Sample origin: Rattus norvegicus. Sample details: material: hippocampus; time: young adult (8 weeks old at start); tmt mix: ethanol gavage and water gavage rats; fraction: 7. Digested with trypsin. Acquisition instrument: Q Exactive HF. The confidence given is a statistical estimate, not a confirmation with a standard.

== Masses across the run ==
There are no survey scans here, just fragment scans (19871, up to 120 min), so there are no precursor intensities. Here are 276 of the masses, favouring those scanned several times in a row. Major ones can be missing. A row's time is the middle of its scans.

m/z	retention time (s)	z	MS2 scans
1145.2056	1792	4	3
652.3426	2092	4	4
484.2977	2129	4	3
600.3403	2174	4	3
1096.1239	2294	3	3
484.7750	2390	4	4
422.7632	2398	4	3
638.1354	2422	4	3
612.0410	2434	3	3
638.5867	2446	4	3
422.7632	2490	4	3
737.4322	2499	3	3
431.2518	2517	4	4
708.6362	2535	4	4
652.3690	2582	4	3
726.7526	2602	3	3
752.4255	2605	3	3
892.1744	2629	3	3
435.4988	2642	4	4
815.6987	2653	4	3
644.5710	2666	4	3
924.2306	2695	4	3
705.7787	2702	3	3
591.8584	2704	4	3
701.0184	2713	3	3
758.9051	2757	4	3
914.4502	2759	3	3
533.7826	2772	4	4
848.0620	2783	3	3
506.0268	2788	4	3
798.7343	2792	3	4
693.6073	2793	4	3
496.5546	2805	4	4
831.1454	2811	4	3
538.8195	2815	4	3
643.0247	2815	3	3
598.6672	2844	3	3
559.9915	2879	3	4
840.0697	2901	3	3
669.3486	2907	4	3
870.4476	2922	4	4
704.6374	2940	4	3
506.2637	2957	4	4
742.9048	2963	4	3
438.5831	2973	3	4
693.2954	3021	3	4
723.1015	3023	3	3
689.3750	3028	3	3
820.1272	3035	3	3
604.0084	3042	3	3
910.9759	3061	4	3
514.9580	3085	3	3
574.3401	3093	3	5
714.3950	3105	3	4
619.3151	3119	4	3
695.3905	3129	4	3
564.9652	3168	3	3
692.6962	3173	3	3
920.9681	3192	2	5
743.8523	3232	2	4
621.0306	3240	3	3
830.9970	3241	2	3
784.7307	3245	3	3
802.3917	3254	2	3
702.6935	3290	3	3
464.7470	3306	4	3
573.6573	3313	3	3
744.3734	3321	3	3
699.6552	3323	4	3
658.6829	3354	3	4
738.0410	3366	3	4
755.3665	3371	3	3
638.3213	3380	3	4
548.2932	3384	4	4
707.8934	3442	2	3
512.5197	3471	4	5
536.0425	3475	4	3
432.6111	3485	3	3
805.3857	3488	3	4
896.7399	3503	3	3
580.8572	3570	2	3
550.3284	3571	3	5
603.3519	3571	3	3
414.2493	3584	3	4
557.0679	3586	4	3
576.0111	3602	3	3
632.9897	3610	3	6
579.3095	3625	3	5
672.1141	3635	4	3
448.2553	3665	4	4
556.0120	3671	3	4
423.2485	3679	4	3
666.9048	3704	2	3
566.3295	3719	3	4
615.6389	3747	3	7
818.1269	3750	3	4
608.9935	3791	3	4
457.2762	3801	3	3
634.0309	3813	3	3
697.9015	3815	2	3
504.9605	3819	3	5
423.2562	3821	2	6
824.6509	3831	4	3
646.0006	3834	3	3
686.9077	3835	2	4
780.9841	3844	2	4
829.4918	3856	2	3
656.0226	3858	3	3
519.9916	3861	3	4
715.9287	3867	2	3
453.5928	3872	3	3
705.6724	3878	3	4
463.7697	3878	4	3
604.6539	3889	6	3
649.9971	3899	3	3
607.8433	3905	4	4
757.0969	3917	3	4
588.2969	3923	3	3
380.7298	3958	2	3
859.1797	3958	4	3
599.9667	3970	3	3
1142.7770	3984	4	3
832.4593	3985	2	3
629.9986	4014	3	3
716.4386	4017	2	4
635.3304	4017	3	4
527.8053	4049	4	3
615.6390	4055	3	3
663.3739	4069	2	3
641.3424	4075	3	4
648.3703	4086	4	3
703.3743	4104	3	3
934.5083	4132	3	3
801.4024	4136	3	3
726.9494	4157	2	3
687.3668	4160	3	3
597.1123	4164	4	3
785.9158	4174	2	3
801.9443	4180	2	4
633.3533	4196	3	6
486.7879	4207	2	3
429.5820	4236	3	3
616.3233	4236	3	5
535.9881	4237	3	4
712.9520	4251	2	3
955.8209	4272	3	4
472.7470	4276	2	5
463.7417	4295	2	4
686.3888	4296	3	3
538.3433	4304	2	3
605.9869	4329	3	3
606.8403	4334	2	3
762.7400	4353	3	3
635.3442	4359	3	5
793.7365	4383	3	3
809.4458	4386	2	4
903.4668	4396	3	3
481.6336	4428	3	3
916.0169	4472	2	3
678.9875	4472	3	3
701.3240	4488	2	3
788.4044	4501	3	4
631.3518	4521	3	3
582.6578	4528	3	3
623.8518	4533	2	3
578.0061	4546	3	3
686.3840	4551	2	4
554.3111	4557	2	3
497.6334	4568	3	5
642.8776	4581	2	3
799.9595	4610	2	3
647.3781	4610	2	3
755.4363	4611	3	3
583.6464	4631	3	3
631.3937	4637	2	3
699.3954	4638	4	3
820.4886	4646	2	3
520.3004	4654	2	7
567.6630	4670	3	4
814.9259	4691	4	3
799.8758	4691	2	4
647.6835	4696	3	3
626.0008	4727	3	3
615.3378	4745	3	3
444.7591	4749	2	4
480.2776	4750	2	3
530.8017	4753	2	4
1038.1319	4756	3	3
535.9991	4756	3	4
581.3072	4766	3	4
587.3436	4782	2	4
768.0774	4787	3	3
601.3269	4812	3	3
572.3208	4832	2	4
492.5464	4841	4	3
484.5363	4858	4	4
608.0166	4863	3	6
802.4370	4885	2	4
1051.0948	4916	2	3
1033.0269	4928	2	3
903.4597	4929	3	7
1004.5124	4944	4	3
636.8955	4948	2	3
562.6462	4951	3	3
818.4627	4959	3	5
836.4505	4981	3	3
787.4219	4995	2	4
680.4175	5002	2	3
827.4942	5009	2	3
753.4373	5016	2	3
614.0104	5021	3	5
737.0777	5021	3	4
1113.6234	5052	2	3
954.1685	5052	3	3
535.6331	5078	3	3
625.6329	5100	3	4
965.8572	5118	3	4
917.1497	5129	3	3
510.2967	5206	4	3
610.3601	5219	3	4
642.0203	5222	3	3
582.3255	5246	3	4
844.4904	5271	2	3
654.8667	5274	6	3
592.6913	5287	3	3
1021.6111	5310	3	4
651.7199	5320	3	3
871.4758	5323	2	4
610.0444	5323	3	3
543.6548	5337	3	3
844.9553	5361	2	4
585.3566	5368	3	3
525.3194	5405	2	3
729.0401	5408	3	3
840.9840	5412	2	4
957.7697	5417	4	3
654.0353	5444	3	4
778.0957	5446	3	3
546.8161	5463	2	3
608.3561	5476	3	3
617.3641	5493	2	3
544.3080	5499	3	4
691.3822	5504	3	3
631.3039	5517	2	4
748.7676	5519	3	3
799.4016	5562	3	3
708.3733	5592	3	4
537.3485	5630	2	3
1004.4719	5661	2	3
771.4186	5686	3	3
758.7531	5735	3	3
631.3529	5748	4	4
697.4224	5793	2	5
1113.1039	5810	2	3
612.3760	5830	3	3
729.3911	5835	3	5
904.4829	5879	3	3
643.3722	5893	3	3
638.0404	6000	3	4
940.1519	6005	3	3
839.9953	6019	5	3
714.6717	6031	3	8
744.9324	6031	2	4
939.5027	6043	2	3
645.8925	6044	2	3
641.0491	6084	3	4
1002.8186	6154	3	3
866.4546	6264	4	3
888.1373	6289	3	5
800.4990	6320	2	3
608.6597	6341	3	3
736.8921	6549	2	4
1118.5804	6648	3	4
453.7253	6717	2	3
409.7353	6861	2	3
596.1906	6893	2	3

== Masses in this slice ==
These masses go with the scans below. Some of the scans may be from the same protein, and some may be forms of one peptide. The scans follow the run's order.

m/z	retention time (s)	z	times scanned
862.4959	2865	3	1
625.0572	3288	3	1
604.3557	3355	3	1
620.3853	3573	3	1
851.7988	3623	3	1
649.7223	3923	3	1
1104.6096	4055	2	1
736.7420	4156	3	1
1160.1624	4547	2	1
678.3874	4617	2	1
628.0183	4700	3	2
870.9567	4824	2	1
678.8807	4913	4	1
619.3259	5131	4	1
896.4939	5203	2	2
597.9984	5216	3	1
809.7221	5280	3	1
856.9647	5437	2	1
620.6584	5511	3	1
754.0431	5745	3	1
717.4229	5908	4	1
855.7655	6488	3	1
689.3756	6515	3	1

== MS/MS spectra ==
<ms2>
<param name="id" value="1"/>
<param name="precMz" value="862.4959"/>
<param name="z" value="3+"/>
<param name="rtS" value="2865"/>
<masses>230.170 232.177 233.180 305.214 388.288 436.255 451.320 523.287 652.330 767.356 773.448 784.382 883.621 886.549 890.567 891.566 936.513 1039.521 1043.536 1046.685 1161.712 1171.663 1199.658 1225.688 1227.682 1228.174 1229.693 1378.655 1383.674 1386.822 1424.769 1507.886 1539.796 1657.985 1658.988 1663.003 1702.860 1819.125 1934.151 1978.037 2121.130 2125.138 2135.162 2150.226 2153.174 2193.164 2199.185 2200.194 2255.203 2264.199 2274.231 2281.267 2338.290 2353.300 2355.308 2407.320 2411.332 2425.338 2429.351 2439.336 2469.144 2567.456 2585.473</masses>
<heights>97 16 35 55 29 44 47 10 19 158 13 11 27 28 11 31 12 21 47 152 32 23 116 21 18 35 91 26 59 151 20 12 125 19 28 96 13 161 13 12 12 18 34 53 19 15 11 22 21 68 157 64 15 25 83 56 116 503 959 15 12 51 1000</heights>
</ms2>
What each peak is:
  451.320 y1 +K(tmtpro)
  883.621 y2 +K(tmtpro)
  1046.685 y3 +Y
  1161.712 y4 +D
  1386.822 y6 +PQ
  1819.125 y7 +K(tmtpro)
  1934.151 y8 +D
  2150.226 y10 +SE
  436.255 b1 +(tmtpro)-M
  523.287 b2 +S
  652.330 b3 +E
  767.356 b4 +D
  1199.658 b5 +K(tmtpro)
  1424.769 b7 +PQ
  1539.796 b8 +D
  1702.860 b9 +Y
  2135.162 b10 +K(tmtpro)
  1171.663 a5
  2585.473 precursor
  773.448 int(DK(tmtpro)PQ)
  936.513 int(PQDYK(tmtpro))
  305.214 tag ion
Candidate: (tmtpro)-MSEDK(tmtpro)PQDYK(tmtpro)K(tmtpro), probability 0.99

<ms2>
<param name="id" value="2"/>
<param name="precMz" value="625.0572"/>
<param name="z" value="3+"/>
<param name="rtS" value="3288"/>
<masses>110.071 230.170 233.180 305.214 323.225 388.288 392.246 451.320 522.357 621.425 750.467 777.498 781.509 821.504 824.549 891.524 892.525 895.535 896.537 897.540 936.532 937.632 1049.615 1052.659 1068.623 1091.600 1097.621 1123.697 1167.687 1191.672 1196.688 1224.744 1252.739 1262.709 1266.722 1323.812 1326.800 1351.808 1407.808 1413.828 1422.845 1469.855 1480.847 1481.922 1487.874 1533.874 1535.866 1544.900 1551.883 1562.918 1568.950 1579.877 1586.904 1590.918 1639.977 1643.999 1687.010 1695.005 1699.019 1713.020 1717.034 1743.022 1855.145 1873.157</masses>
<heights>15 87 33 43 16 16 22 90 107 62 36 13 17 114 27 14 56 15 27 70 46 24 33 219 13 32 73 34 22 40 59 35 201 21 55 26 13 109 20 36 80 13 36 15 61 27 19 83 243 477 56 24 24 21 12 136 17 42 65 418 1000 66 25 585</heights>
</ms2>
What each peak is:
  451.320 y1 +K(tmtpro)
  522.357 y2 +A
  621.425 y3 +V
  750.467 y4 +E
  821.504 y5 +A
  936.532 y6 +D
  1049.615 y7 +L
  1481.922 y8 +K(tmtpro)
  392.246 b1 +(tmtpro)-S
  824.549 b2 +K(tmtpro)
  937.632 b3 +L
  1052.659 b4 +D
  1123.697 b5 +A
  1252.739 b6 +E
  1351.808 b7 +V
  1422.845 b8 +A
  1224.744 a6
  1323.812 a7
  1873.157 precursor
  305.214 tag ion
Candidate: (tmtpro)-SK(tmtpro)LDAEVAK(tmtpro), probability 0.99

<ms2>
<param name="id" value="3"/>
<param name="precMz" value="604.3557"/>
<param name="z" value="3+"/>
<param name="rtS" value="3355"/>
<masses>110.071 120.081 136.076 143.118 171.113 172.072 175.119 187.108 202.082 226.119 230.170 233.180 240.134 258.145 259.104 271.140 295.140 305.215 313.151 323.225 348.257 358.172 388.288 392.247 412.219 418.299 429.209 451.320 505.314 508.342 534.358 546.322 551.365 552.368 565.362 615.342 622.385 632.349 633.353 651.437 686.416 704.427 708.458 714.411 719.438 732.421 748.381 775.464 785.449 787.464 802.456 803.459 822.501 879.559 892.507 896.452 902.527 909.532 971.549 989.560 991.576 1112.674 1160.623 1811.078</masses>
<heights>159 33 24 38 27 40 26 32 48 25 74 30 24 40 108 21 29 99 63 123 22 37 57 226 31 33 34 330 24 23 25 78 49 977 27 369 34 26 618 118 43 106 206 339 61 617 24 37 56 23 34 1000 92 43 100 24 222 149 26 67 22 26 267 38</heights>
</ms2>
What each peak is:
  451.320 y1 +K(tmtpro)
  552.368 y2 +T
  651.437 y3 +V
  708.458 y4 +G
  822.501 y5 +N
  909.532 y6 +S
  392.247 b1 +(tmtpro)-S
  546.322 b3 +PG
  633.353 b4 +S
  732.421 b5 +V
  803.459 b6 +A
  902.527 b7 +V
  989.560 b8 +S
  1160.623 b10 +NG
  534.358 y2-H2O
  892.507 y6-NH3
  991.576 y7-NH3
  615.342 b4-H2O
  714.411 b5-H2O
  785.449 b6-H2O
  971.549 b8-H2O
  704.427 a5
  775.464 a6
  143.118 int(VA-CO)
  171.113 int(VA)
  172.072 int(NG)
  187.108 int(SV)
  202.082 int(SN)
  240.134 int(SVA-H2O)
  258.145 int(SVA)
  259.104 int(SNG)
  271.140 int(NGV)
  358.172 int(VSNG)
  412.219 int(PGSVA)
  305.215 tag ion
Candidate: (tmtpro)-SPGSVAVSNGVTK(tmtpro), probability 0.99

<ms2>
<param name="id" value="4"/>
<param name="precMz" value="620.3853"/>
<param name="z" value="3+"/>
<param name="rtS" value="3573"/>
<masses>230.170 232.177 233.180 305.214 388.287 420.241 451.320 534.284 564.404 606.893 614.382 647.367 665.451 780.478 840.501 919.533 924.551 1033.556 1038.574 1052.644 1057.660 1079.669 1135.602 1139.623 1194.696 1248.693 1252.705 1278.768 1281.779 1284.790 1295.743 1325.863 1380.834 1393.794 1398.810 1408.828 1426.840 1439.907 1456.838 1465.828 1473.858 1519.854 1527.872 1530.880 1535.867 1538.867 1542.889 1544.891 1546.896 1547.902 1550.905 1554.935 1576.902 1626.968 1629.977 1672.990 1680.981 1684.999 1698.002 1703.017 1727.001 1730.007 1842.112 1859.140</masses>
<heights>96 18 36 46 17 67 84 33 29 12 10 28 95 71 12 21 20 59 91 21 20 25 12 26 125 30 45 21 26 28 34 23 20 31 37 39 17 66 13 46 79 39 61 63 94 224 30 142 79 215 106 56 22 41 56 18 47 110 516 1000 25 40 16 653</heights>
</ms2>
What each peak is:
  451.320 y1 +K(tmtpro)
  564.404 y2 +L
  665.451 y3 +T
  780.478 y4 +D
  606.893 y5++ +K(tmtpro)
  1325.863 y6 +L
  1439.907 y7 +N
  420.241 b1 +(tmtpro)-D
  534.284 b2 +N
  647.367 b3 +L
  1079.669 b4 +K(tmtpro)
  1194.696 b5 +D
  1295.743 b6 +T
  1408.828 b7 +L
  1380.834 a7
  614.382 precursor-H2O+++
  1859.140 precursor
  305.214 tag ion
Candidate: (tmtpro)-DNLK(tmtpro)DTLK(tmtpro), probability 0.90

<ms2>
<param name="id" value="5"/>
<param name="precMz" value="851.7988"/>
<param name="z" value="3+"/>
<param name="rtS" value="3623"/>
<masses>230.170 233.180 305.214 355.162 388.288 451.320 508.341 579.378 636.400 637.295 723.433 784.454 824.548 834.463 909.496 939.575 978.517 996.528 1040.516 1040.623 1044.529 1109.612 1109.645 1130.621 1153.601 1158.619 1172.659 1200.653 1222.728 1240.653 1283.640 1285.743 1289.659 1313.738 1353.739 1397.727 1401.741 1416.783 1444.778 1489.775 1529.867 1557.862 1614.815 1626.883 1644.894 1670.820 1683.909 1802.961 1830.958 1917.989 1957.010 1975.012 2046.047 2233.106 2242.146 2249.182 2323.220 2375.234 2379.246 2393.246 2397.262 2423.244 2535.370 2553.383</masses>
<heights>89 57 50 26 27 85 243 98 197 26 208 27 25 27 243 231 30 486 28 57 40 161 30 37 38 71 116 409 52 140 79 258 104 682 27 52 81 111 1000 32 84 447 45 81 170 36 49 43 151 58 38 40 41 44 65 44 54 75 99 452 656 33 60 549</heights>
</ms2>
What each peak is:
  451.320 y1 +K(tmtpro)
  508.341 y2 +G
  579.378 y3 +A
  636.400 y4 +G
  723.433 y5 +S
  909.496 y7 +GE
  996.528 y8 +S
  1109.612 y9 +I
  1240.653 y10 +M
  1353.739 y11 +I
  1614.815 y13 +TC(cam)
  824.548 b2 +(tmtpro)-SK(tmtpro)
  939.575 b3 +D
  1040.623 b4 +T
  1200.653 b5 +C(cam)
  1313.738 b6 +I
  1444.778 b7 +M
  1557.862 b8 +I
  1644.894 b9 +S
  1830.958 b11 +GE
  1917.989 b12 +S
  1975.012 b13 +G
  2046.047 b14 +A
  834.463 y6-H2O
  978.517 y8-H2O
  1626.883 b9-H2O
  1683.909 b10-H2O
  1957.010 b13-H2O
  1172.659 a5
  1285.743 a6
  1416.783 a7
  1529.867 a8
  1802.961 a11
  2553.383 precursor
  305.214 tag ion
Candidate: (tmtpro)-SK(tmtpro)DTC(cam)IMISGESGAGK(tmtpro), probability 0.99

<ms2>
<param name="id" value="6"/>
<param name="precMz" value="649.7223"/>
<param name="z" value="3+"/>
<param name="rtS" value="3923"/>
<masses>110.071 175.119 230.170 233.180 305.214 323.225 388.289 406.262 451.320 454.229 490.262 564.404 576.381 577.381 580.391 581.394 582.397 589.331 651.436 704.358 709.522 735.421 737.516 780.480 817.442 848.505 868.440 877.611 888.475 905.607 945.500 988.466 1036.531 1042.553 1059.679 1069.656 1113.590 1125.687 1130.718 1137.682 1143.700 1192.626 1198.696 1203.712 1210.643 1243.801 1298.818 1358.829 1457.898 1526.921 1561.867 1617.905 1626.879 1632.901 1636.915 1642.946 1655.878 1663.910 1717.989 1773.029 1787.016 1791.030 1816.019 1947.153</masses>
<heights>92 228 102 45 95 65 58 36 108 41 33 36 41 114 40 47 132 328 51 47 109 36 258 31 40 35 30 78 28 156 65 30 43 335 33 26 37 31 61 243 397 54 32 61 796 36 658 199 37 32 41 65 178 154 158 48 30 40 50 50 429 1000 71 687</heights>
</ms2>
What each peak is:
  175.119 y1 +R
  490.262 y4 +SLN(deam)
  589.331 y5 +V
  704.358 y6 +D
  817.442 y7 +L
  888.475 y8 +A
  945.500 y9 +G
  1042.553 y10 +P
  1113.590 y11 +A
  1210.643 y12 +P
  737.516 b1 +(tmtpro)-K(tmtpro)
  905.607 b3 +PA
  1059.679 b5 +PG
  1130.718 b6 +A
  1243.801 b7 +L
  1358.829 b8 +D
  1457.898 b9 +V
  1773.029 b12 +SLN(deam)
  1192.626 y12-H2O
  1526.921 b10-H2O
  709.522 a1
  877.611 a3
  1947.153 precursor
  454.229 int(PGALD)
  305.214 tag ion
Candidate: (tmtpro)-K(tmtpro)PAPGALDVSLN(deam)R, probability 0.95

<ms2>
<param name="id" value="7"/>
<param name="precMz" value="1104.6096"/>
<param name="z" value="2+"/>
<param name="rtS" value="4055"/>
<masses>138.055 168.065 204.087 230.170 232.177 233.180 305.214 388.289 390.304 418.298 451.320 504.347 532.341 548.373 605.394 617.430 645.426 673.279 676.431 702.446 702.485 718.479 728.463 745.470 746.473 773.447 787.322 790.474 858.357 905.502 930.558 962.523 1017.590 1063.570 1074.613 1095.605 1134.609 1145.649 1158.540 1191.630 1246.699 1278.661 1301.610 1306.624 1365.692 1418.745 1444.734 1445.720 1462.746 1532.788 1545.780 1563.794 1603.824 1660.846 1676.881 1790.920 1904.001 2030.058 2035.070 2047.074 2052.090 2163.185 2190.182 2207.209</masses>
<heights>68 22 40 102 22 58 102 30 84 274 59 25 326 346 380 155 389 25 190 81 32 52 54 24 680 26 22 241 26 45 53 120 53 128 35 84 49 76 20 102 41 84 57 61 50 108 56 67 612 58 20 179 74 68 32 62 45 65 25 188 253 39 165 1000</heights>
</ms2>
What each peak is:
  451.320 y1 +K(tmtpro)
  548.373 y2 +P
  605.394 y3 +G
  676.431 y4 +A
  790.474 y5 +N
  905.502 y6 +N(deam)
  962.523 y7 +G
  1063.570 y8 +T
  1134.609 y9 +A
  1191.630 y10 +G
  1278.661 y11 +S
  1365.692 y12 +S
  1462.746 y13 +P
  1563.794 y14 +T
  1676.881 y15 +I
  1790.920 y16 +N
  418.298 b1 +(tmtpro)-L
  532.341 b2 +N
  645.426 b3 +I
  746.473 b4 +T
  930.558 b6 +PS
  1017.590 b7 +S
  1074.613 b8 +G
  1145.649 b9 +A
  1246.699 b10 +T
  1418.745 b12 +GN(deam)
  1532.788 b13 +N
  1603.824 b14 +A
  1660.846 b15 +G
  773.447 y5-NH3
  1444.734 y13-H2O
  1445.720 y13-NH3
  1545.780 y14-H2O
  728.463 b4-H2O
  390.304 a1
  504.347 a2
  617.430 a3
  718.479 a4
  1095.605 precursor-H2O++
  305.214 tag ion
Candidate: (tmtpro)-LNITPSSGATGN(deam)NAGPK(tmtpro), probability 0.99

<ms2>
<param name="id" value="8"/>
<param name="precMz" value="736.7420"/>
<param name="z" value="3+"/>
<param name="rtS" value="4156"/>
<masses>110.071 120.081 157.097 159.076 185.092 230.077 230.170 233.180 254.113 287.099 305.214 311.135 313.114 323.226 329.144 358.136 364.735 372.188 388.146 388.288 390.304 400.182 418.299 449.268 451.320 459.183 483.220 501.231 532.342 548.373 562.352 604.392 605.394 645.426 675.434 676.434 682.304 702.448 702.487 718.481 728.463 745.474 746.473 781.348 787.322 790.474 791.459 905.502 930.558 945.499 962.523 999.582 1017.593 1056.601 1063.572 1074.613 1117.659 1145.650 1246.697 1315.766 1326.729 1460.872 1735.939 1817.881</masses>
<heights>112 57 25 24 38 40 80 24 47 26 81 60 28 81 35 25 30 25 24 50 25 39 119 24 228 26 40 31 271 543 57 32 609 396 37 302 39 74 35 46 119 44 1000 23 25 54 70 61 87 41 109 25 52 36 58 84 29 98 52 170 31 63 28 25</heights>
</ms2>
The same neutral mass as scan 7, at another charge, but 2 min later. A modification may sit on another residue here, which would move the fragments between the two sites. Recurring here: scan 7's b10, y1, y2, y3, y4, y6, y7 and y8.
What each peak is:
  451.320 y1 +K(tmtpro)
  548.373 y2 +P
  605.394 y3 +G
  676.434 y4 +A
  791.459 y5 +N(deam)
  905.502 y6 +N
  962.523 y7 +G
  1063.572 y8 +T
  418.299 b1 +(tmtpro)-L
  532.342 b2 +N
  645.426 b3 +I
  746.473 b4 +T
  930.558 b6 +PS
  1017.593 b7 +S
  1074.613 b8 +G
  1145.650 b9 +A
  1246.697 b10 +T
  945.499 y7-NH3
  728.463 b4-H2O
  999.582 b7-H2O
  1056.601 b8-H2O
  390.304 a1
  718.481 a4
  1117.659 a9
  157.097 int(PS-CO)
  159.076 int(TG)
  185.092 int(PS)
  230.077 int(NN(deam))
  287.099 int(GNN(deam))
  329.144 int(PSSG)
  358.136 int(GNN(deam)A)
  388.146 int(TGNN(deam))
  400.182 int(PSSGA)
  501.231 int(PSSGAT)
  305.214 tag ion
Candidate: (tmtpro)-LNITPSSGATGNN(deam)AGPK(tmtpro), probability 0.75 / (tmtpro)-LNITPSSGATGN(deam)NAGPK(tmtpro), probability 0.20
Positional isomers that this scan does not fully resolve.

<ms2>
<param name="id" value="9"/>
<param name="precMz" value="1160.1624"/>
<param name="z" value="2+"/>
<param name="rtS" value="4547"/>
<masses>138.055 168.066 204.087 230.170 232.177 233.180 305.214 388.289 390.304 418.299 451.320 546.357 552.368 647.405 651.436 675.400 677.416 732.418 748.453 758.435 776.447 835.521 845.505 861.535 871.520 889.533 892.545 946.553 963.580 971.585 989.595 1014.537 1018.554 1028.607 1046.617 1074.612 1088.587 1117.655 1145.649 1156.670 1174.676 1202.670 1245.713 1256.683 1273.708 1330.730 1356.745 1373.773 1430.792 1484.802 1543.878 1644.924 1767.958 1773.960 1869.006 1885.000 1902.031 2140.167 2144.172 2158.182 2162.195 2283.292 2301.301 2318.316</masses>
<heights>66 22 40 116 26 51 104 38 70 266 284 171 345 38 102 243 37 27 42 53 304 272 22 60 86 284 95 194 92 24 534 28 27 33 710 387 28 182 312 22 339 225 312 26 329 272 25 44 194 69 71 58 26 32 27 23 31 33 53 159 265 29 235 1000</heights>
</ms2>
What each peak is:
  451.320 y1 +K(tmtpro)
  552.368 y2 +T
  651.436 y3 +V
  835.521 y5 +PS
  892.545 y6 +G
  989.595 y7 +P
  1046.617 y8 +G
  1117.655 y9 +A
  1174.676 y10 +G
  1245.713 y11 +A
  1373.773 y12 +Q
  1430.792 y13 +G
  1543.878 y14 +L
  1644.924 y15 +T
  1773.960 y16 +E
  1902.031 y17 +Q
  418.299 b1 +(tmtpro)-L
  546.357 b2 +Q
  675.400 b3 +E
  776.447 b4 +T
  889.533 b5 +L
  946.553 b6 +G
  1074.612 b7 +Q
  1145.649 b8 +A
  1202.670 b9 +G
  1273.708 b10 +A
  1330.730 b11 +G
  1484.802 b13 +PG
  1767.958 b16 +PSV
  1869.006 b17 +T
  971.585 y7-H2O
  1028.607 y8-H2O
  1156.670 y10-H2O
  1356.745 y12-NH3
  1885.000 y17-NH3
  758.435 b4-H2O
  871.520 b5-H2O
  1256.683 b10-NH3
  390.304 a1
  647.405 a3
  748.453 a4
  861.535 a5
  305.214 tag ion
Candidate: (tmtpro)-LQETLGQAGAGPGPSVTK(tmtpro), probability 0.99

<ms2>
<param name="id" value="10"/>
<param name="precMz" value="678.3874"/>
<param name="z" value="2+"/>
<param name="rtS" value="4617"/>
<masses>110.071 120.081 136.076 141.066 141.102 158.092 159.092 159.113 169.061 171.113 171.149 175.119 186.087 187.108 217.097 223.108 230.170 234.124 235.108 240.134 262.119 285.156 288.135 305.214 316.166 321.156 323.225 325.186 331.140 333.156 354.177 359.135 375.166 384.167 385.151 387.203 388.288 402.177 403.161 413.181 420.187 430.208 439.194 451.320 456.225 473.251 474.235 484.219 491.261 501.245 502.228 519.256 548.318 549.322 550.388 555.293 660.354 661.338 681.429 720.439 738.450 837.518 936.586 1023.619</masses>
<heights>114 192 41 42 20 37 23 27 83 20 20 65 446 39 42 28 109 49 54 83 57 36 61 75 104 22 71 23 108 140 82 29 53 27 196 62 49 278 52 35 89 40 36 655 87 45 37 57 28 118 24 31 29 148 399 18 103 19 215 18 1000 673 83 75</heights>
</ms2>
What each peak is:
  451.320 y1 +K(tmtpro)
  550.388 y2 +V
  681.429 y3 +M
  738.450 y4 +G
  837.518 y5 +V
  936.586 y6 +V
  1023.619 y7 +S
  186.087 b2 +AN
  333.156 b3 +F
  420.187 b4 +S
  519.256 b5 +V
  720.439 y4-H2O
  169.061 b2-NH3
  402.177 b4-H2O
  403.161 b4-NH3
  501.245 b5-H2O
  502.228 b5-NH3
  158.092 a2
  491.261 a5
  159.113 int(SV-CO)
  187.108 int(SV)
  217.097 int(FS-H2O)
  234.124 int(NF-CO)
  235.108 int(FS)
  262.119 int(NF)
  288.135 int(VGM)
  387.203 int(VVGM)
  120.081 imm. F
  305.214 tag ion
Candidate: ANFSVVGMVK(tmtpro), probability 0.99

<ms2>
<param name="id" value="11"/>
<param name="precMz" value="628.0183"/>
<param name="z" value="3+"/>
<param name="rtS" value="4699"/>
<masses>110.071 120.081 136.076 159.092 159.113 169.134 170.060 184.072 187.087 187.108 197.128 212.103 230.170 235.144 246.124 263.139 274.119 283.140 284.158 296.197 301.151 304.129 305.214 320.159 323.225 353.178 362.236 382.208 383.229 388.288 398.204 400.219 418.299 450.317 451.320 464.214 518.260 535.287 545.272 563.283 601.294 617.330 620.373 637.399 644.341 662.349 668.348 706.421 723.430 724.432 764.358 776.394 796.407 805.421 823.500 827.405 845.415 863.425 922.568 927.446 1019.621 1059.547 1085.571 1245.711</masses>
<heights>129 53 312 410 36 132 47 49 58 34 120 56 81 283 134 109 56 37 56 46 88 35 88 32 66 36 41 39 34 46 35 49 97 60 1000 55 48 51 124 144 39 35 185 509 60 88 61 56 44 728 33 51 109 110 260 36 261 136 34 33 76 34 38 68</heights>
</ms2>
What each peak is:
  451.320 y1 +K(tmtpro)
  637.399 y2 +W
  724.432 y3 +S
  823.500 y4 +V
  922.568 y5 +V
  1019.621 y6 +P
  263.139 b2 +VY
  320.159 b3 +G
  563.283 b6 +TAA
  662.349 b7 +V
  776.394 b8 +N
  863.425 b9 +S
  1059.547 b11 +PV
  620.373 y2-NH3
  706.421 y3-H2O
  545.272 b6-H2O
  644.341 b7-H2O
  845.415 b9-H2O
  235.144 a2
  535.287 a6
  159.113 int(VS-CO)
  169.134 int(PV-CO)
  187.108 int(VS)
  197.128 int(PV)
  246.124 int(SW-CO)
  274.119 int(SW)
  283.140 int(VNS-H2O)
  284.158 int(SPV)
  296.197 int(PVV)
  301.151 int(VNS)
  383.229 int(SPVV)
  398.204 int(VNSP)
  136.076 imm. Y
  159.092 imm. W
  305.214 tag ion
Candidate: VYGTAAVNSPVVSWK(tmtpro), probability 0.99

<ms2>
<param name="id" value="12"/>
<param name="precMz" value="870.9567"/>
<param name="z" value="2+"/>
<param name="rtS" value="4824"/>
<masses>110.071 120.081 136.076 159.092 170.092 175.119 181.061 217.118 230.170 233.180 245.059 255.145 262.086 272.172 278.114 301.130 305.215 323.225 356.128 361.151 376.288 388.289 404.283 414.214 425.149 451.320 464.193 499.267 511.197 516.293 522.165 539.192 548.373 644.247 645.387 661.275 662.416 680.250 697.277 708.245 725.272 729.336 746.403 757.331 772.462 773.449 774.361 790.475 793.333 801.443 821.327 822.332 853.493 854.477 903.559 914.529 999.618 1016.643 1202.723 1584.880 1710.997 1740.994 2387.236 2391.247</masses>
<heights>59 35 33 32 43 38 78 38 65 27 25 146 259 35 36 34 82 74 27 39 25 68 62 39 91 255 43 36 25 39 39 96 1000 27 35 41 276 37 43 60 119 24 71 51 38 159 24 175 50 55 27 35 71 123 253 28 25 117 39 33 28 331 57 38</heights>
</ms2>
What each peak is:
  451.320 y1 +K(tmtpro)
  548.373 y2 +P
  662.416 y3 +N
  790.475 y4 +Q
  903.559 y5 +L
  1016.643 y6 +L
  1202.723 y7 +W
  262.086 b2 +NM(ox)
  425.149 b3 +Y
  539.192 b4 +N
  725.272 b5 +W
  645.387 y3-NH3
  772.462 y4-H2O
  773.449 y4-NH3
  999.618 y6-NH3
  245.059 b2-NH3
  361.151 b3-CH4SO
  522.165 b4-NH3
  661.275 b5-CH4SO
  708.245 b5-NH3
  774.361 b6-CH4SO
  821.327 b6-NH3
  511.197 a4
  697.277 a5
  278.114 int(YN)
  301.130 int(NW)
  414.214 int(NWL)
  464.193 int(YNW)
  136.076 imm. Y
  159.092 imm. W
  305.215 tag ion
Candidate: NM(ox)YNWLLQNPK(tmtpro), probability 0.99

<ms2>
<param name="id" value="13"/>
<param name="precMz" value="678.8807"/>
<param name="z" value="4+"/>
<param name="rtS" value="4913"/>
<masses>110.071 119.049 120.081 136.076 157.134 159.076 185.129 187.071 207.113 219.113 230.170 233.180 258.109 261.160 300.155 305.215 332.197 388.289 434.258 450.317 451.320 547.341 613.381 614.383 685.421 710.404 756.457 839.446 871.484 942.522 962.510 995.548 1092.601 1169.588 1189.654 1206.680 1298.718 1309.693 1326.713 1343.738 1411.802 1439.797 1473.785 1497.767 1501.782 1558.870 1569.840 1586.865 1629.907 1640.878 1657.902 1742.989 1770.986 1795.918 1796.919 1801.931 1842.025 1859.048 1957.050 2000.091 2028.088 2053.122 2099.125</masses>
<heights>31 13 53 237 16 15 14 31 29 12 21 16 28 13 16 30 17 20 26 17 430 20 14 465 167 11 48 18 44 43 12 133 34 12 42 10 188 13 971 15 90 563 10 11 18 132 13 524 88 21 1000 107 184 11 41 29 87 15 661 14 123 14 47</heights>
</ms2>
What each peak is:
  451.320 y1 +K(tmtpro)
  614.383 y2 +Y
  685.421 y3 +A
  756.457 y4 +A
  871.484 y5 +D
  942.522 y6 +A
  434.258 b1 +(tmtpro)-E
  547.341 b2 +L
  710.404 b3 +Y
  839.446 b4 +E
  995.548 b5 +R
  1092.601 b6 +P
  1189.654 b7 +P
  1326.713 b8 +H
  1439.797 b9 +L
  1586.865 b10 +F
  1657.902 b11 +A
  1770.986 b12 +I
  1842.025 b13 +A
  1957.050 b14 +D
  2028.088 b15 +A
  2099.125 b16 +A
  1309.693 b8-NH3
  1569.840 b10-NH3
  1640.878 b11-NH3
  1298.718 a8
  1411.802 a9
  1558.870 a10
  1629.907 a11
  1742.989 a12
  2000.091 a15
  157.134 int(AI-CO)
  159.076 int(AD-CO)
  185.129 int(AI)
  187.071 int(AD)
  219.113 int(FA)
  258.109 int(ADA)
  261.160 int(LF)
  300.155 int(IAD)
  332.197 int(LFA)
  110.071 imm. H
  120.081 imm. F
  136.076 imm. Y
  305.215 tag ion
Candidate: (tmtpro)-ELYERPPHLFAIADAAYK(tmtpro), probability 0.99

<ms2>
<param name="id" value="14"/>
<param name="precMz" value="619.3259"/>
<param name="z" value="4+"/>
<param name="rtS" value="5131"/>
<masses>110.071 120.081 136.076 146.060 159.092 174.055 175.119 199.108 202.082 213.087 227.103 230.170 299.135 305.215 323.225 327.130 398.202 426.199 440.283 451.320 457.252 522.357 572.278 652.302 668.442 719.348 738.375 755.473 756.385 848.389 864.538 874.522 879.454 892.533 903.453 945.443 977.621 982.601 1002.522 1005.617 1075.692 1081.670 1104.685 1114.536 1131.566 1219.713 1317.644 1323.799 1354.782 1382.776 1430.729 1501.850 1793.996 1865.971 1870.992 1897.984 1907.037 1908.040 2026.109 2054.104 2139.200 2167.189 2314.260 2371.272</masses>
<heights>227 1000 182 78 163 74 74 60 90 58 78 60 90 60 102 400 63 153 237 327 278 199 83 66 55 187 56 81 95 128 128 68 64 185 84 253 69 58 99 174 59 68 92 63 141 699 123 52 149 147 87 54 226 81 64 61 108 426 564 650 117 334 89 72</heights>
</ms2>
What each peak is:
  175.119 y1 +R
  457.252 y4 +GPQ
  572.278 y5 +D
  719.348 y6 +F
  848.389 y7 +E
  945.443 y8 +P
  668.442 b3 +(tmtpro)-ILH
  755.473 b4 +S
  892.533 b5 +H
  1005.617 b6 +L
  1104.685 b7 +V
  1219.713 b8 +D
  1382.776 b9 +Y
  874.522 b5-H2O
  864.538 a5
  977.621 a6
  1354.782 a9
  110.071 imm. H
  120.081 imm. F
  136.076 imm. Y
  305.215 tag ion
Candidate: (tmtpro)-ILHSHLVDYFPEFDGPQR, probability 0.99

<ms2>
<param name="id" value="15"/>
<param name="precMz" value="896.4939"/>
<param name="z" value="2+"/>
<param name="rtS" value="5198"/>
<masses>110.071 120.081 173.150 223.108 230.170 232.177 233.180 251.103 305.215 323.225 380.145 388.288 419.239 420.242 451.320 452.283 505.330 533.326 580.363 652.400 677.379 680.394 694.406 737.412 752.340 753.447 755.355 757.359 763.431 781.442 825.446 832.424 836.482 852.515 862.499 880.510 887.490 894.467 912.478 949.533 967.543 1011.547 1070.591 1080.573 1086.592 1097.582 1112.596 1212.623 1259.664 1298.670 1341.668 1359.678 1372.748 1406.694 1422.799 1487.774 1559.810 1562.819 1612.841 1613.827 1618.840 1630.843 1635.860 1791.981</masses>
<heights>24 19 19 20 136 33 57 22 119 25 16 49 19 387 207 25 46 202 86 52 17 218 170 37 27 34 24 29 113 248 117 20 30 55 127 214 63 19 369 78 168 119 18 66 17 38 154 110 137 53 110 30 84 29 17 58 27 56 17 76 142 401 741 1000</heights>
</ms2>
What each peak is:
  451.320 y1 +K(tmtpro)
  580.363 y2 +E
  694.406 y3 +N
  825.446 y4 +M
  912.478 y5 +S
  1011.547 y6 +V
  1112.596 y7 +T
  1259.664 y8 +F
  1372.748 y9 +I
  420.242 b1 +(tmtpro)-D
  533.326 b2 +I
  680.394 b3 +F
  781.442 b4 +T
  880.510 b5 +V
  967.543 b6 +S
  1212.623 b8 +MN
  1341.668 b9 +E
  677.379 y3-NH3
  894.467 y5-H2O
  763.431 b4-H2O
  862.499 b5-H2O
  949.533 b6-H2O
  1080.573 b7-H2O
  505.330 a2
  652.400 a3
  753.447 a4
  852.515 a5
  887.490 precursor-H2O++
  1791.981 precursor
  120.081 imm. F
  305.215 tag ion
Candidate: (tmtpro)-DIFTVSMNEK(tmtpro), probability 0.99

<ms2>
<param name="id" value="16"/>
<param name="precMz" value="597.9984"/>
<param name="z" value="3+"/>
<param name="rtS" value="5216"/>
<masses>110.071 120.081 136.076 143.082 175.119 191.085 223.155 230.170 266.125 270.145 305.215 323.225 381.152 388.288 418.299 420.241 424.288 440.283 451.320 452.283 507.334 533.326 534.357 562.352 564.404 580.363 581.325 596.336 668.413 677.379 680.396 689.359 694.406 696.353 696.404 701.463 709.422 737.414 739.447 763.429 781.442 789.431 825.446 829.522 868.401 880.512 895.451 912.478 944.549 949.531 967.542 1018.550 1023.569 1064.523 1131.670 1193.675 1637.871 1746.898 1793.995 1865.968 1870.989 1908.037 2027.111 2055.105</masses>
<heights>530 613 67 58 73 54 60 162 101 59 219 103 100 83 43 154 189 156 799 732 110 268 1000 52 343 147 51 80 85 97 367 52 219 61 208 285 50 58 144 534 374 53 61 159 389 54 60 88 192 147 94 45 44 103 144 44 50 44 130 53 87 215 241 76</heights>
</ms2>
The same neutral mass as scan 15, in a different charge state and at about the same time. Recurring here: that scan's b4, b5, b6, y1, y2, y3, y4 and y5.
What each peak is:
  451.320 y1 +K(tmtpro)
  580.363 y2 +E
  694.406 y3 +N
  825.446 y4 +M
  912.478 y5 +S
  420.241 b1 +(tmtpro)-D
  533.326 b2 +I
  680.396 b3 +F
  781.442 b4 +T
  880.512 b5 +V
  967.542 b6 +S
  562.352 y2-H2O
  677.379 y3-NH3
  895.451 y5-NH3
  763.429 b4-H2O
  949.531 b6-H2O
  120.081 imm. F
  305.215 tag ion
Candidate: (tmtpro)-DIFTVSMNEK(tmtpro), probability 0.99

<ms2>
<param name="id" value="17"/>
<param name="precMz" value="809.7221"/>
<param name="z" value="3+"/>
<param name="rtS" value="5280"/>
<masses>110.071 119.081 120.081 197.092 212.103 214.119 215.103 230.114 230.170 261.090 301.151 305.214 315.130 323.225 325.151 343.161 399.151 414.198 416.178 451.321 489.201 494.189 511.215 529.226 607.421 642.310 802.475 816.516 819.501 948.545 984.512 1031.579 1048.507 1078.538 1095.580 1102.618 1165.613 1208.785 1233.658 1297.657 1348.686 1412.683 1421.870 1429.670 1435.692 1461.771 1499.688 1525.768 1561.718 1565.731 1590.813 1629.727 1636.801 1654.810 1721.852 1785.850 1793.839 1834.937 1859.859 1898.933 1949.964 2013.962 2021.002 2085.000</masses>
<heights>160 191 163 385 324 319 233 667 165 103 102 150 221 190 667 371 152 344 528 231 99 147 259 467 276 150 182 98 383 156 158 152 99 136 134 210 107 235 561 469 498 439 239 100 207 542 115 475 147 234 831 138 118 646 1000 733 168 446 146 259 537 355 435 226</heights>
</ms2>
What each peak is:
  451.321 y1 +K(tmtpro)
  607.421 y2 +R
  819.501 y4 +PD
  948.545 y5 +E
  1095.580 y6 +M(ox)
  1297.657 y8 +MA
  1412.683 y9 +D
  1525.768 y10 +L
  1654.810 y11 +E
  1785.850 y12 +M
  1898.933 y13 +L
  2013.962 y14 +D
  2085.000 y15 +A
  215.103 b2 +(ac)-AT
  343.161 b3 +Q
  414.198 b4 +A
  529.226 b5 +D
  642.310 b6 +L
  802.475 y4-NH3
  1031.579 y6-CH4SO
  1102.618 y7-CH4SO
  1233.658 y8-CH4SO
  1348.686 y9-CH4SO
  1461.771 y10-CH4SO
  1590.813 y11-CH4SO
  1636.801 y11-H2O
  1721.852 y12-CH4SO
  1834.937 y13-CH4SO
  1949.964 y14-CH4SO
  2021.002 y15-CH4SO
  197.092 b2-H2O
  325.151 b3-H2O
  511.215 b5-H2O
  212.103 int(TQ-H2O)
  230.114 int(TQ)
  261.090 int(ME)
  301.151 int(TQA)
  315.130 int(QAD)
  416.178 int(TQAD)
  489.201 int(DLME)
  305.214 tag ion
Candidate: (ac)-ATQADLMELDMAM(ox)EPDRK(tmtpro), probability 0.99

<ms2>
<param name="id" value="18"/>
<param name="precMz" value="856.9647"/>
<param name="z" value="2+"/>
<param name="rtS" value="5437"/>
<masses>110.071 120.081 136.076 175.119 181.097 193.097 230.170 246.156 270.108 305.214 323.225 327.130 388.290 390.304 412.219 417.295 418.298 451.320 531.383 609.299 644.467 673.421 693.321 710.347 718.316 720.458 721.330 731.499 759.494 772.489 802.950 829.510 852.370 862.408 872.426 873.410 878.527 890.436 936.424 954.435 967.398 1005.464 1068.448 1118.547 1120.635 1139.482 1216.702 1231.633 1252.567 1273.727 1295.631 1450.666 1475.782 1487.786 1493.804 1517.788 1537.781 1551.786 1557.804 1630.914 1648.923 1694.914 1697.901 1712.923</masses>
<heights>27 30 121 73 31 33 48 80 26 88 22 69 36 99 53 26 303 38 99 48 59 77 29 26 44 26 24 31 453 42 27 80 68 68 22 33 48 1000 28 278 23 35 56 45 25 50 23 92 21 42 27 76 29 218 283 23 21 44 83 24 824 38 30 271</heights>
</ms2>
What each peak is:
  175.119 y1 +R
  246.156 y2 +A
  609.299 y5 +FSE
  710.347 y6 +T
  954.435 y8 +PM(ox)
  1295.631 y11 +ILD
  418.298 b1 +(tmtpro)-I
  531.383 b2 +I
  644.467 b3 +L
  759.494 b4 +D
  693.321 y6-NH3
  890.436 y8-CH4SO
  936.424 y8-H2O
  1005.464 y9-CH4SO
  1118.547 y10-CH4SO
  1231.633 y11-CH4SO
  390.304 a1
  731.499 a4
  1712.923 precursor
  120.081 imm. F
  305.214 tag ion
Candidate: (tmtpro)-IILDPM(ox)TFSEAR, probability 0.99

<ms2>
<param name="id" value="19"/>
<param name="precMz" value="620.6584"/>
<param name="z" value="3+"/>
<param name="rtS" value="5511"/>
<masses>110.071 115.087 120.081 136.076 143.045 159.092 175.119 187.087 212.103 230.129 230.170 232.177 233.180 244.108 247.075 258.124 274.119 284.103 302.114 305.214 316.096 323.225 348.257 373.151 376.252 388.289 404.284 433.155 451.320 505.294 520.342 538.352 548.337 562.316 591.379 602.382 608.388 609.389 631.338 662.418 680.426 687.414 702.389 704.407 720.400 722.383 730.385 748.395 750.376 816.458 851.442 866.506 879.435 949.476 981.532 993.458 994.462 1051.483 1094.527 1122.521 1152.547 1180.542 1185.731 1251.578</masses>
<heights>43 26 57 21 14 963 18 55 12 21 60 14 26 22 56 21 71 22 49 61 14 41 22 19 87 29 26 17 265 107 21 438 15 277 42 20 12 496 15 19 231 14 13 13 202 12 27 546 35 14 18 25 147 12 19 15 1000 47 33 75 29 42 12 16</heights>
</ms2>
What each peak is:
  451.320 y1 +K(tmtpro)
  538.352 y2 +S
  609.389 y3 +A
  680.426 y4 +A
  866.506 y5 +W
  981.532 y6 +D
  376.252 b1 +(tmtpro)-A
  505.294 b2 +E
  562.316 b3 +G
  748.395 b4 +W
  879.435 b5 +M
  994.462 b6 +D
  1180.542 b7 +W
  1251.578 b8 +A
  520.342 y2-H2O
  591.379 y3-H2O
  662.418 y4-H2O
  730.385 b4-H2O
  348.257 a1
  720.400 a4
  851.442 a5
  1152.547 a7
  230.129 int(WA-CO)
  244.108 int(GW)
  247.075 int(MD)
  258.124 int(WA)
  274.119 int(DW-CO)
  302.114 int(DW)
  373.151 int(EGW)
  433.155 int(WMD)
  159.092 imm. W
  305.214 tag ion
Candidate: (tmtpro)-AEGWMDWAASK(tmtpro), probability 0.99

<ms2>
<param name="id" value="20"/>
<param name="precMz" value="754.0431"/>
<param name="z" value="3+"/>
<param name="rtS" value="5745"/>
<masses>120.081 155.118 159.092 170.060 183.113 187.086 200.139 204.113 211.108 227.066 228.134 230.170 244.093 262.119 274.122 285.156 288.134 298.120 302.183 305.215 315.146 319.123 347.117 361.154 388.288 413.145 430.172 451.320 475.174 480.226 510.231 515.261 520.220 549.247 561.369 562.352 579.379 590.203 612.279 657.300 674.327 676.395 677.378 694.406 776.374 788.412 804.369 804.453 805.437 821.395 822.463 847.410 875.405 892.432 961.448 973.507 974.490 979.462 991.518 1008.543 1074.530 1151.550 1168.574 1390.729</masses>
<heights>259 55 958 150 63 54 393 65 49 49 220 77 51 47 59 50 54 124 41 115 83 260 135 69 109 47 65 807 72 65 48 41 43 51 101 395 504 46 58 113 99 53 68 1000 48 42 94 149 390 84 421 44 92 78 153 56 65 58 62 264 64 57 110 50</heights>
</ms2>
What each peak is:
  451.320 y1 +K(tmtpro)
  579.379 y2 +Q
  694.406 y3 +D
  822.463 y4 +Q
  1008.543 y5 +W
  1168.574 y6 +C(cam)
  228.134 b2 +NL
  285.156 b3 +G
  674.327 b7
  821.395 b8 +F
  892.432 b9 +A
  979.462 b10 +S
  561.369 y2-H2O
  562.352 y2-NH3
  676.395 y3-H2O
  677.378 y3-NH3
  804.453 y4-H2O
  805.437 y4-NH3
  991.518 y5-NH3
  1151.550 y6-NH3
  211.108 b2-NH3
  510.231 b6-NH3
  657.300 b7-NH3
  804.369 b8-NH3
  875.405 b9-NH3
  961.448 b10-H2O
  1074.530 b11-H2O
  200.139 a2
  244.093 int(QD)
  262.119 int(GGF)
  274.122 int(LC(cam))
  315.146 int(WQ)
  319.123 int(C(cam)W-CO)
  347.117 int(C(cam)W)
  361.154 int(SLC(cam))
  430.172 int(WQD)
  475.174 int(C(cam)WQ)
  590.203 int(C(cam)WQD)
  120.081 imm. F
  159.092 imm. W
  305.215 tag ion
Candidate: NLGQGGFFASLC(cam)WQDQK(tmtpro), probability 0.99

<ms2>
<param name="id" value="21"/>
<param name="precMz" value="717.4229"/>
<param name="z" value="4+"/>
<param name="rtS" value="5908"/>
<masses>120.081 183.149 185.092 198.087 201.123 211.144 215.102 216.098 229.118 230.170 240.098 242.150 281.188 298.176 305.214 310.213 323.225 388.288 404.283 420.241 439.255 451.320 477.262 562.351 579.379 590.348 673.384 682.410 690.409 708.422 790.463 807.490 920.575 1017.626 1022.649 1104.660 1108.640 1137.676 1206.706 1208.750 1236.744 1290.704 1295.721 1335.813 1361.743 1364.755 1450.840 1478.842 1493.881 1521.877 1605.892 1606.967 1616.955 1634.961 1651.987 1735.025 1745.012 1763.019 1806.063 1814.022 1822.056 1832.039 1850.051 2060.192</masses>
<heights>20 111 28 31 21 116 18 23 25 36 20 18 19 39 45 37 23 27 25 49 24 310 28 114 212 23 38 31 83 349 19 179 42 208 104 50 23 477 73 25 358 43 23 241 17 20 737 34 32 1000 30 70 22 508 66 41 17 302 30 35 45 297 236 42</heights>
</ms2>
What each peak is:
  451.320 y1 +K(tmtpro)
  579.379 y2 +Q
  708.422 y3 +E
  807.490 y4 +V
  920.575 y5 +L
  1017.626 y6 +P
  1104.660 y7 +S
  420.241 b1 +(tmtpro)-D
  477.262 b2 +G
  590.348 b3 +L
  1022.649 b4 +K(tmtpro)
  1137.676 b5 +D
  1236.744 b6 +V
  1335.813 b7 +V
  1450.840 b8 +D
  1521.877 b9 +A
  1634.961 b10 +L
  1763.019 b11 +Q
  1850.051 b12 +S
  2060.192 b14 +PL
  690.409 y3-H2O
  790.463 y4-NH3
  1616.955 b10-H2O
  1745.012 b11-H2O
  1832.039 b12-H2O
  562.351 a3
  1208.750 a6
  1493.881 a9
  1606.967 a10
  1735.025 a11
  1822.056 a12
  183.149 int(PL-CO)
  185.092 int(SP)
  198.087 int(QS-H2O)
  201.123 int(VE-CO)
  211.144 int(PL)
  215.102 int(DV)
  216.098 int(QS)
  229.118 int(VE)
  242.150 int(LQ)
  298.176 int(SPL)
  310.213 int(PLV)
  439.255 int(PLVE)
  305.214 tag ion
Candidate: (tmtpro)-DGLK(tmtpro)DVVDALQSPLVEQK(tmtpro), probability 0.99

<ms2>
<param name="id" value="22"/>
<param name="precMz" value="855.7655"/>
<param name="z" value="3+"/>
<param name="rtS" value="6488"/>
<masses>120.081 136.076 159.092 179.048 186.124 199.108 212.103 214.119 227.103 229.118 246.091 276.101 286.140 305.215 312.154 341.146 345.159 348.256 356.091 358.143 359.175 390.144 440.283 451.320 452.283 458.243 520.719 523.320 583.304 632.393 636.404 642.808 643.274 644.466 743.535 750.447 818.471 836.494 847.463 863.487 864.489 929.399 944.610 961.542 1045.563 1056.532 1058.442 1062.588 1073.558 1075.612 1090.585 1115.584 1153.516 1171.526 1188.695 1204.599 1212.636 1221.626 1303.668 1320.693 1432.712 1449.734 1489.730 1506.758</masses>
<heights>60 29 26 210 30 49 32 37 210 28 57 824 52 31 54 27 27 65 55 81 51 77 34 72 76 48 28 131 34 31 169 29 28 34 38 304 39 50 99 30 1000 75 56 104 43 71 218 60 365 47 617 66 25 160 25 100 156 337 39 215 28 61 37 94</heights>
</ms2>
What each peak is:
  179.048 y1 +C(cam)
  276.101 y2 +P
  390.144 y3 +N
  452.283 b1 +(tmtpro)-F
  523.320 b2 +A
  636.404 b3 +L
  750.447 b4 +N
  864.489 b5 +N
  961.542 b6 +P
  1090.585 b7 +E
  1221.626 b8 +M
  1320.693 b9 +V
  1449.734 b10 +E
  1506.758 b11 +G
  847.463 b5-NH3
  1073.558 b7-NH3
  1204.599 b8-NH3
  1303.668 b9-NH3
  1432.712 b10-NH3
  1489.730 b11-NH3
  836.494 a5
  1062.588 a7
  186.124 int(NV-CO)
  199.108 int(PE-CO)
  212.103 int(NP)
  214.119 int(NV)
  227.103 int(PE)
  229.118 int(VE)
  246.091 int(MN)
  286.140 int(VEG)
  341.146 int(NPE)
  345.159 int(MNV)
  358.143 int(PEM)
  359.175 int(LMN)
  458.243 int(VLMN)
  643.274 int(PEMVEG)
  120.081 imm. F
  305.215 tag ion
Candidate: (tmtpro)-FALNNPEMVEGLVLMNVNPC(cam), probability 0.99

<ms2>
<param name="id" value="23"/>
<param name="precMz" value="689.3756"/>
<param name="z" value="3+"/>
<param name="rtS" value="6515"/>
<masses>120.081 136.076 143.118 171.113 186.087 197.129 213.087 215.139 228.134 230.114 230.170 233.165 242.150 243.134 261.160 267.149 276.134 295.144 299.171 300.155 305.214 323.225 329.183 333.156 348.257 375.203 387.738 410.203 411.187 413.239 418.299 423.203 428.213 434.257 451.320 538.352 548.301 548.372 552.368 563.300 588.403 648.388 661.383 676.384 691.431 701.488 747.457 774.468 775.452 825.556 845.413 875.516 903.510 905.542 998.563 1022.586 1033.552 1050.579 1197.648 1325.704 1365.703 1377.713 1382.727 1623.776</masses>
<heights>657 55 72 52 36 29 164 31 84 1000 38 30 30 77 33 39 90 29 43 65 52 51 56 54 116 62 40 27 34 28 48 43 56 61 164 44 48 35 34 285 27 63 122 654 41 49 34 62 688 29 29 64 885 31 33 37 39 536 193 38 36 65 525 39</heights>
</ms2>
What each peak is:
  230.114 y2 +PN
  329.183 y3 +V
  434.257 b1 +(tmtpro)-E
  563.300 b2 +E
  676.384 b3 +I
  775.452 b4 +V
  903.510 b5 +Q
  1050.579 b6 +F
  1197.648 b7 +F
  1325.704 b8 +Q
  1382.727 b9 +G
  213.087 y2-NH3
  1033.552 b6-NH3
  1365.703 b9-NH3
  648.388 a3
  747.457 a4
  875.516 a5
  1022.586 a6
  143.118 int(GL-CO)
  171.113 int(GL)
  186.087 int(QG)
  197.129 int(VP)
  215.139 int(EI-CO)
  228.134 int(VQ)
  243.134 int(EI)
  267.149 int(FF-CO)
  276.134 int(QF)
  295.144 int(FF)
  299.171 int(QGL)
  300.155 int(GLE)
  333.156 int(FQG)
  375.203 int(VQF)
  413.239 int(GLEI)
  423.203 int(QFF)
  428.213 int(QGLE)
  120.081 imm. F
  305.214 tag ion
Candidate: (tmtpro)-EEIVQFFQGLEIVPN, probability 0.99

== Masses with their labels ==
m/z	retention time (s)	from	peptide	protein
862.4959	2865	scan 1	(tmtpro)-MSEDK(tmtpro)PQDYK(tmtpro)K(tmtpro)	Ctnnb1
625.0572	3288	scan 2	(tmtpro)-SK(tmtpro)LDAEVAK(tmtpro)	Ctnna2
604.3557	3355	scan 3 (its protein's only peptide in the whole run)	(tmtpro)-SPGSVAVSNGVTK(tmtpro)	Sec23ip (rests on one peptide)
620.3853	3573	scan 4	(tmtpro)-DNLK(tmtpro)DTLK(tmtpro)	Dnajc6
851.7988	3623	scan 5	(tmtpro)-SK(tmtpro)DTC(cam)IMISGESGAGK(tmtpro)	Myo1d
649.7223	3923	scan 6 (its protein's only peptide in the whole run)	(tmtpro)-K(tmtpro)PAPGALDVSLN(deam)R	Cops8 (rests on one peptide)
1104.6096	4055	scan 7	(tmtpro)-LNITPSSGATGN(deam)NAGPK(tmtpro)	Ndrg1
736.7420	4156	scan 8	(tmtpro)-LNITPSSGATGNN(deam)AGPK(tmtpro) (site uncertain)	Ndrg1
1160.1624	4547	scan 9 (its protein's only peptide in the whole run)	(tmtpro)-LQETLGQAGAGPGPSVTK(tmtpro)	Ptpn23 (rests on one peptide)
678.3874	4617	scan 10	ANFSVVGMVK(tmtpro)	Wfs1
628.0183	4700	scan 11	VYGTAAVNSPVVSWK(tmtpro)	Ctnna2
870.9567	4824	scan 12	NM(ox)YNWLLQNPK(tmtpro)	Dnajc6
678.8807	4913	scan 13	(tmtpro)-ELYERPPHLFAIADAAYK(tmtpro)	Myo1d
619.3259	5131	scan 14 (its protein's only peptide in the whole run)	(tmtpro)-ILHSHLVDYFPEFDGPQR	Gna11 (rests on one peptide)
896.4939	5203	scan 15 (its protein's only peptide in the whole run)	(tmtpro)-DIFTVSMNEK(tmtpro)	Sult4a1 (rests on one peptide)
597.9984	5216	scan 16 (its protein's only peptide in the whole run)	(tmtpro)-DIFTVSMNEK(tmtpro)	Sult4a1 (rests on one peptide)
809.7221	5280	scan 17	(ac)-ATQADLMELDMAM(ox)EPDRK(tmtpro)	Ctnnb1
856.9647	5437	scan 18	(tmtpro)-IILDPM(ox)TFSEAR	Ctnna2
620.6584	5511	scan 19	(tmtpro)-AEGWMDWAASK(tmtpro)	Ndrg1
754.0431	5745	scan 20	NLGQGGFFASLC(cam)WQDQK(tmtpro)	Dnajc6
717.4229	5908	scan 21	(tmtpro)-DGLK(tmtpro)DVVDALQSPLVEQK(tmtpro)	Acot1
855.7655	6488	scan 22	(tmtpro)-FALNNPEMVEGLVLMNVNPC(cam)	Ndrg1
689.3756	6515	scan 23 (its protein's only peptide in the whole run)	(tmtpro)-EEIVQFFQGLEIVPN	Hnrnph3 (rests on one peptide)

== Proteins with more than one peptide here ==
- Scans 1 and 17: 2 peptides of Catenin beta-1 (Ctnnb1, Q9WU82). These scans cover residues 2-19 and 662-672 of its 781 residues.
- Scans 2, 11 and 18: 3 peptides of Catenin alpha-2 (Ctnna2, A0ABK0LFY4). These scans cover residues 300-311, 708-716 and 906-920 of its 966 residues.
- Scans 4, 12 and 20: 3 peptides of Auxilin (Dnajc6, A0A0G2JY26). These scans cover residues 64-71, 172-182 and 444-460 of its 938 residues.
- Scans 5 and 13: 2 peptides of Unconventional myosin-Id (Myo1d, Q63357). These scans cover residues 70-87 and 93-108 of its 1006 residues.
- Scans 7, 8, 19 and 22: 3 peptides of Protein NDRG1 (Ndrg1, Q6JE36). These scans cover residues 149-179 and 372-388 of its 394 residues.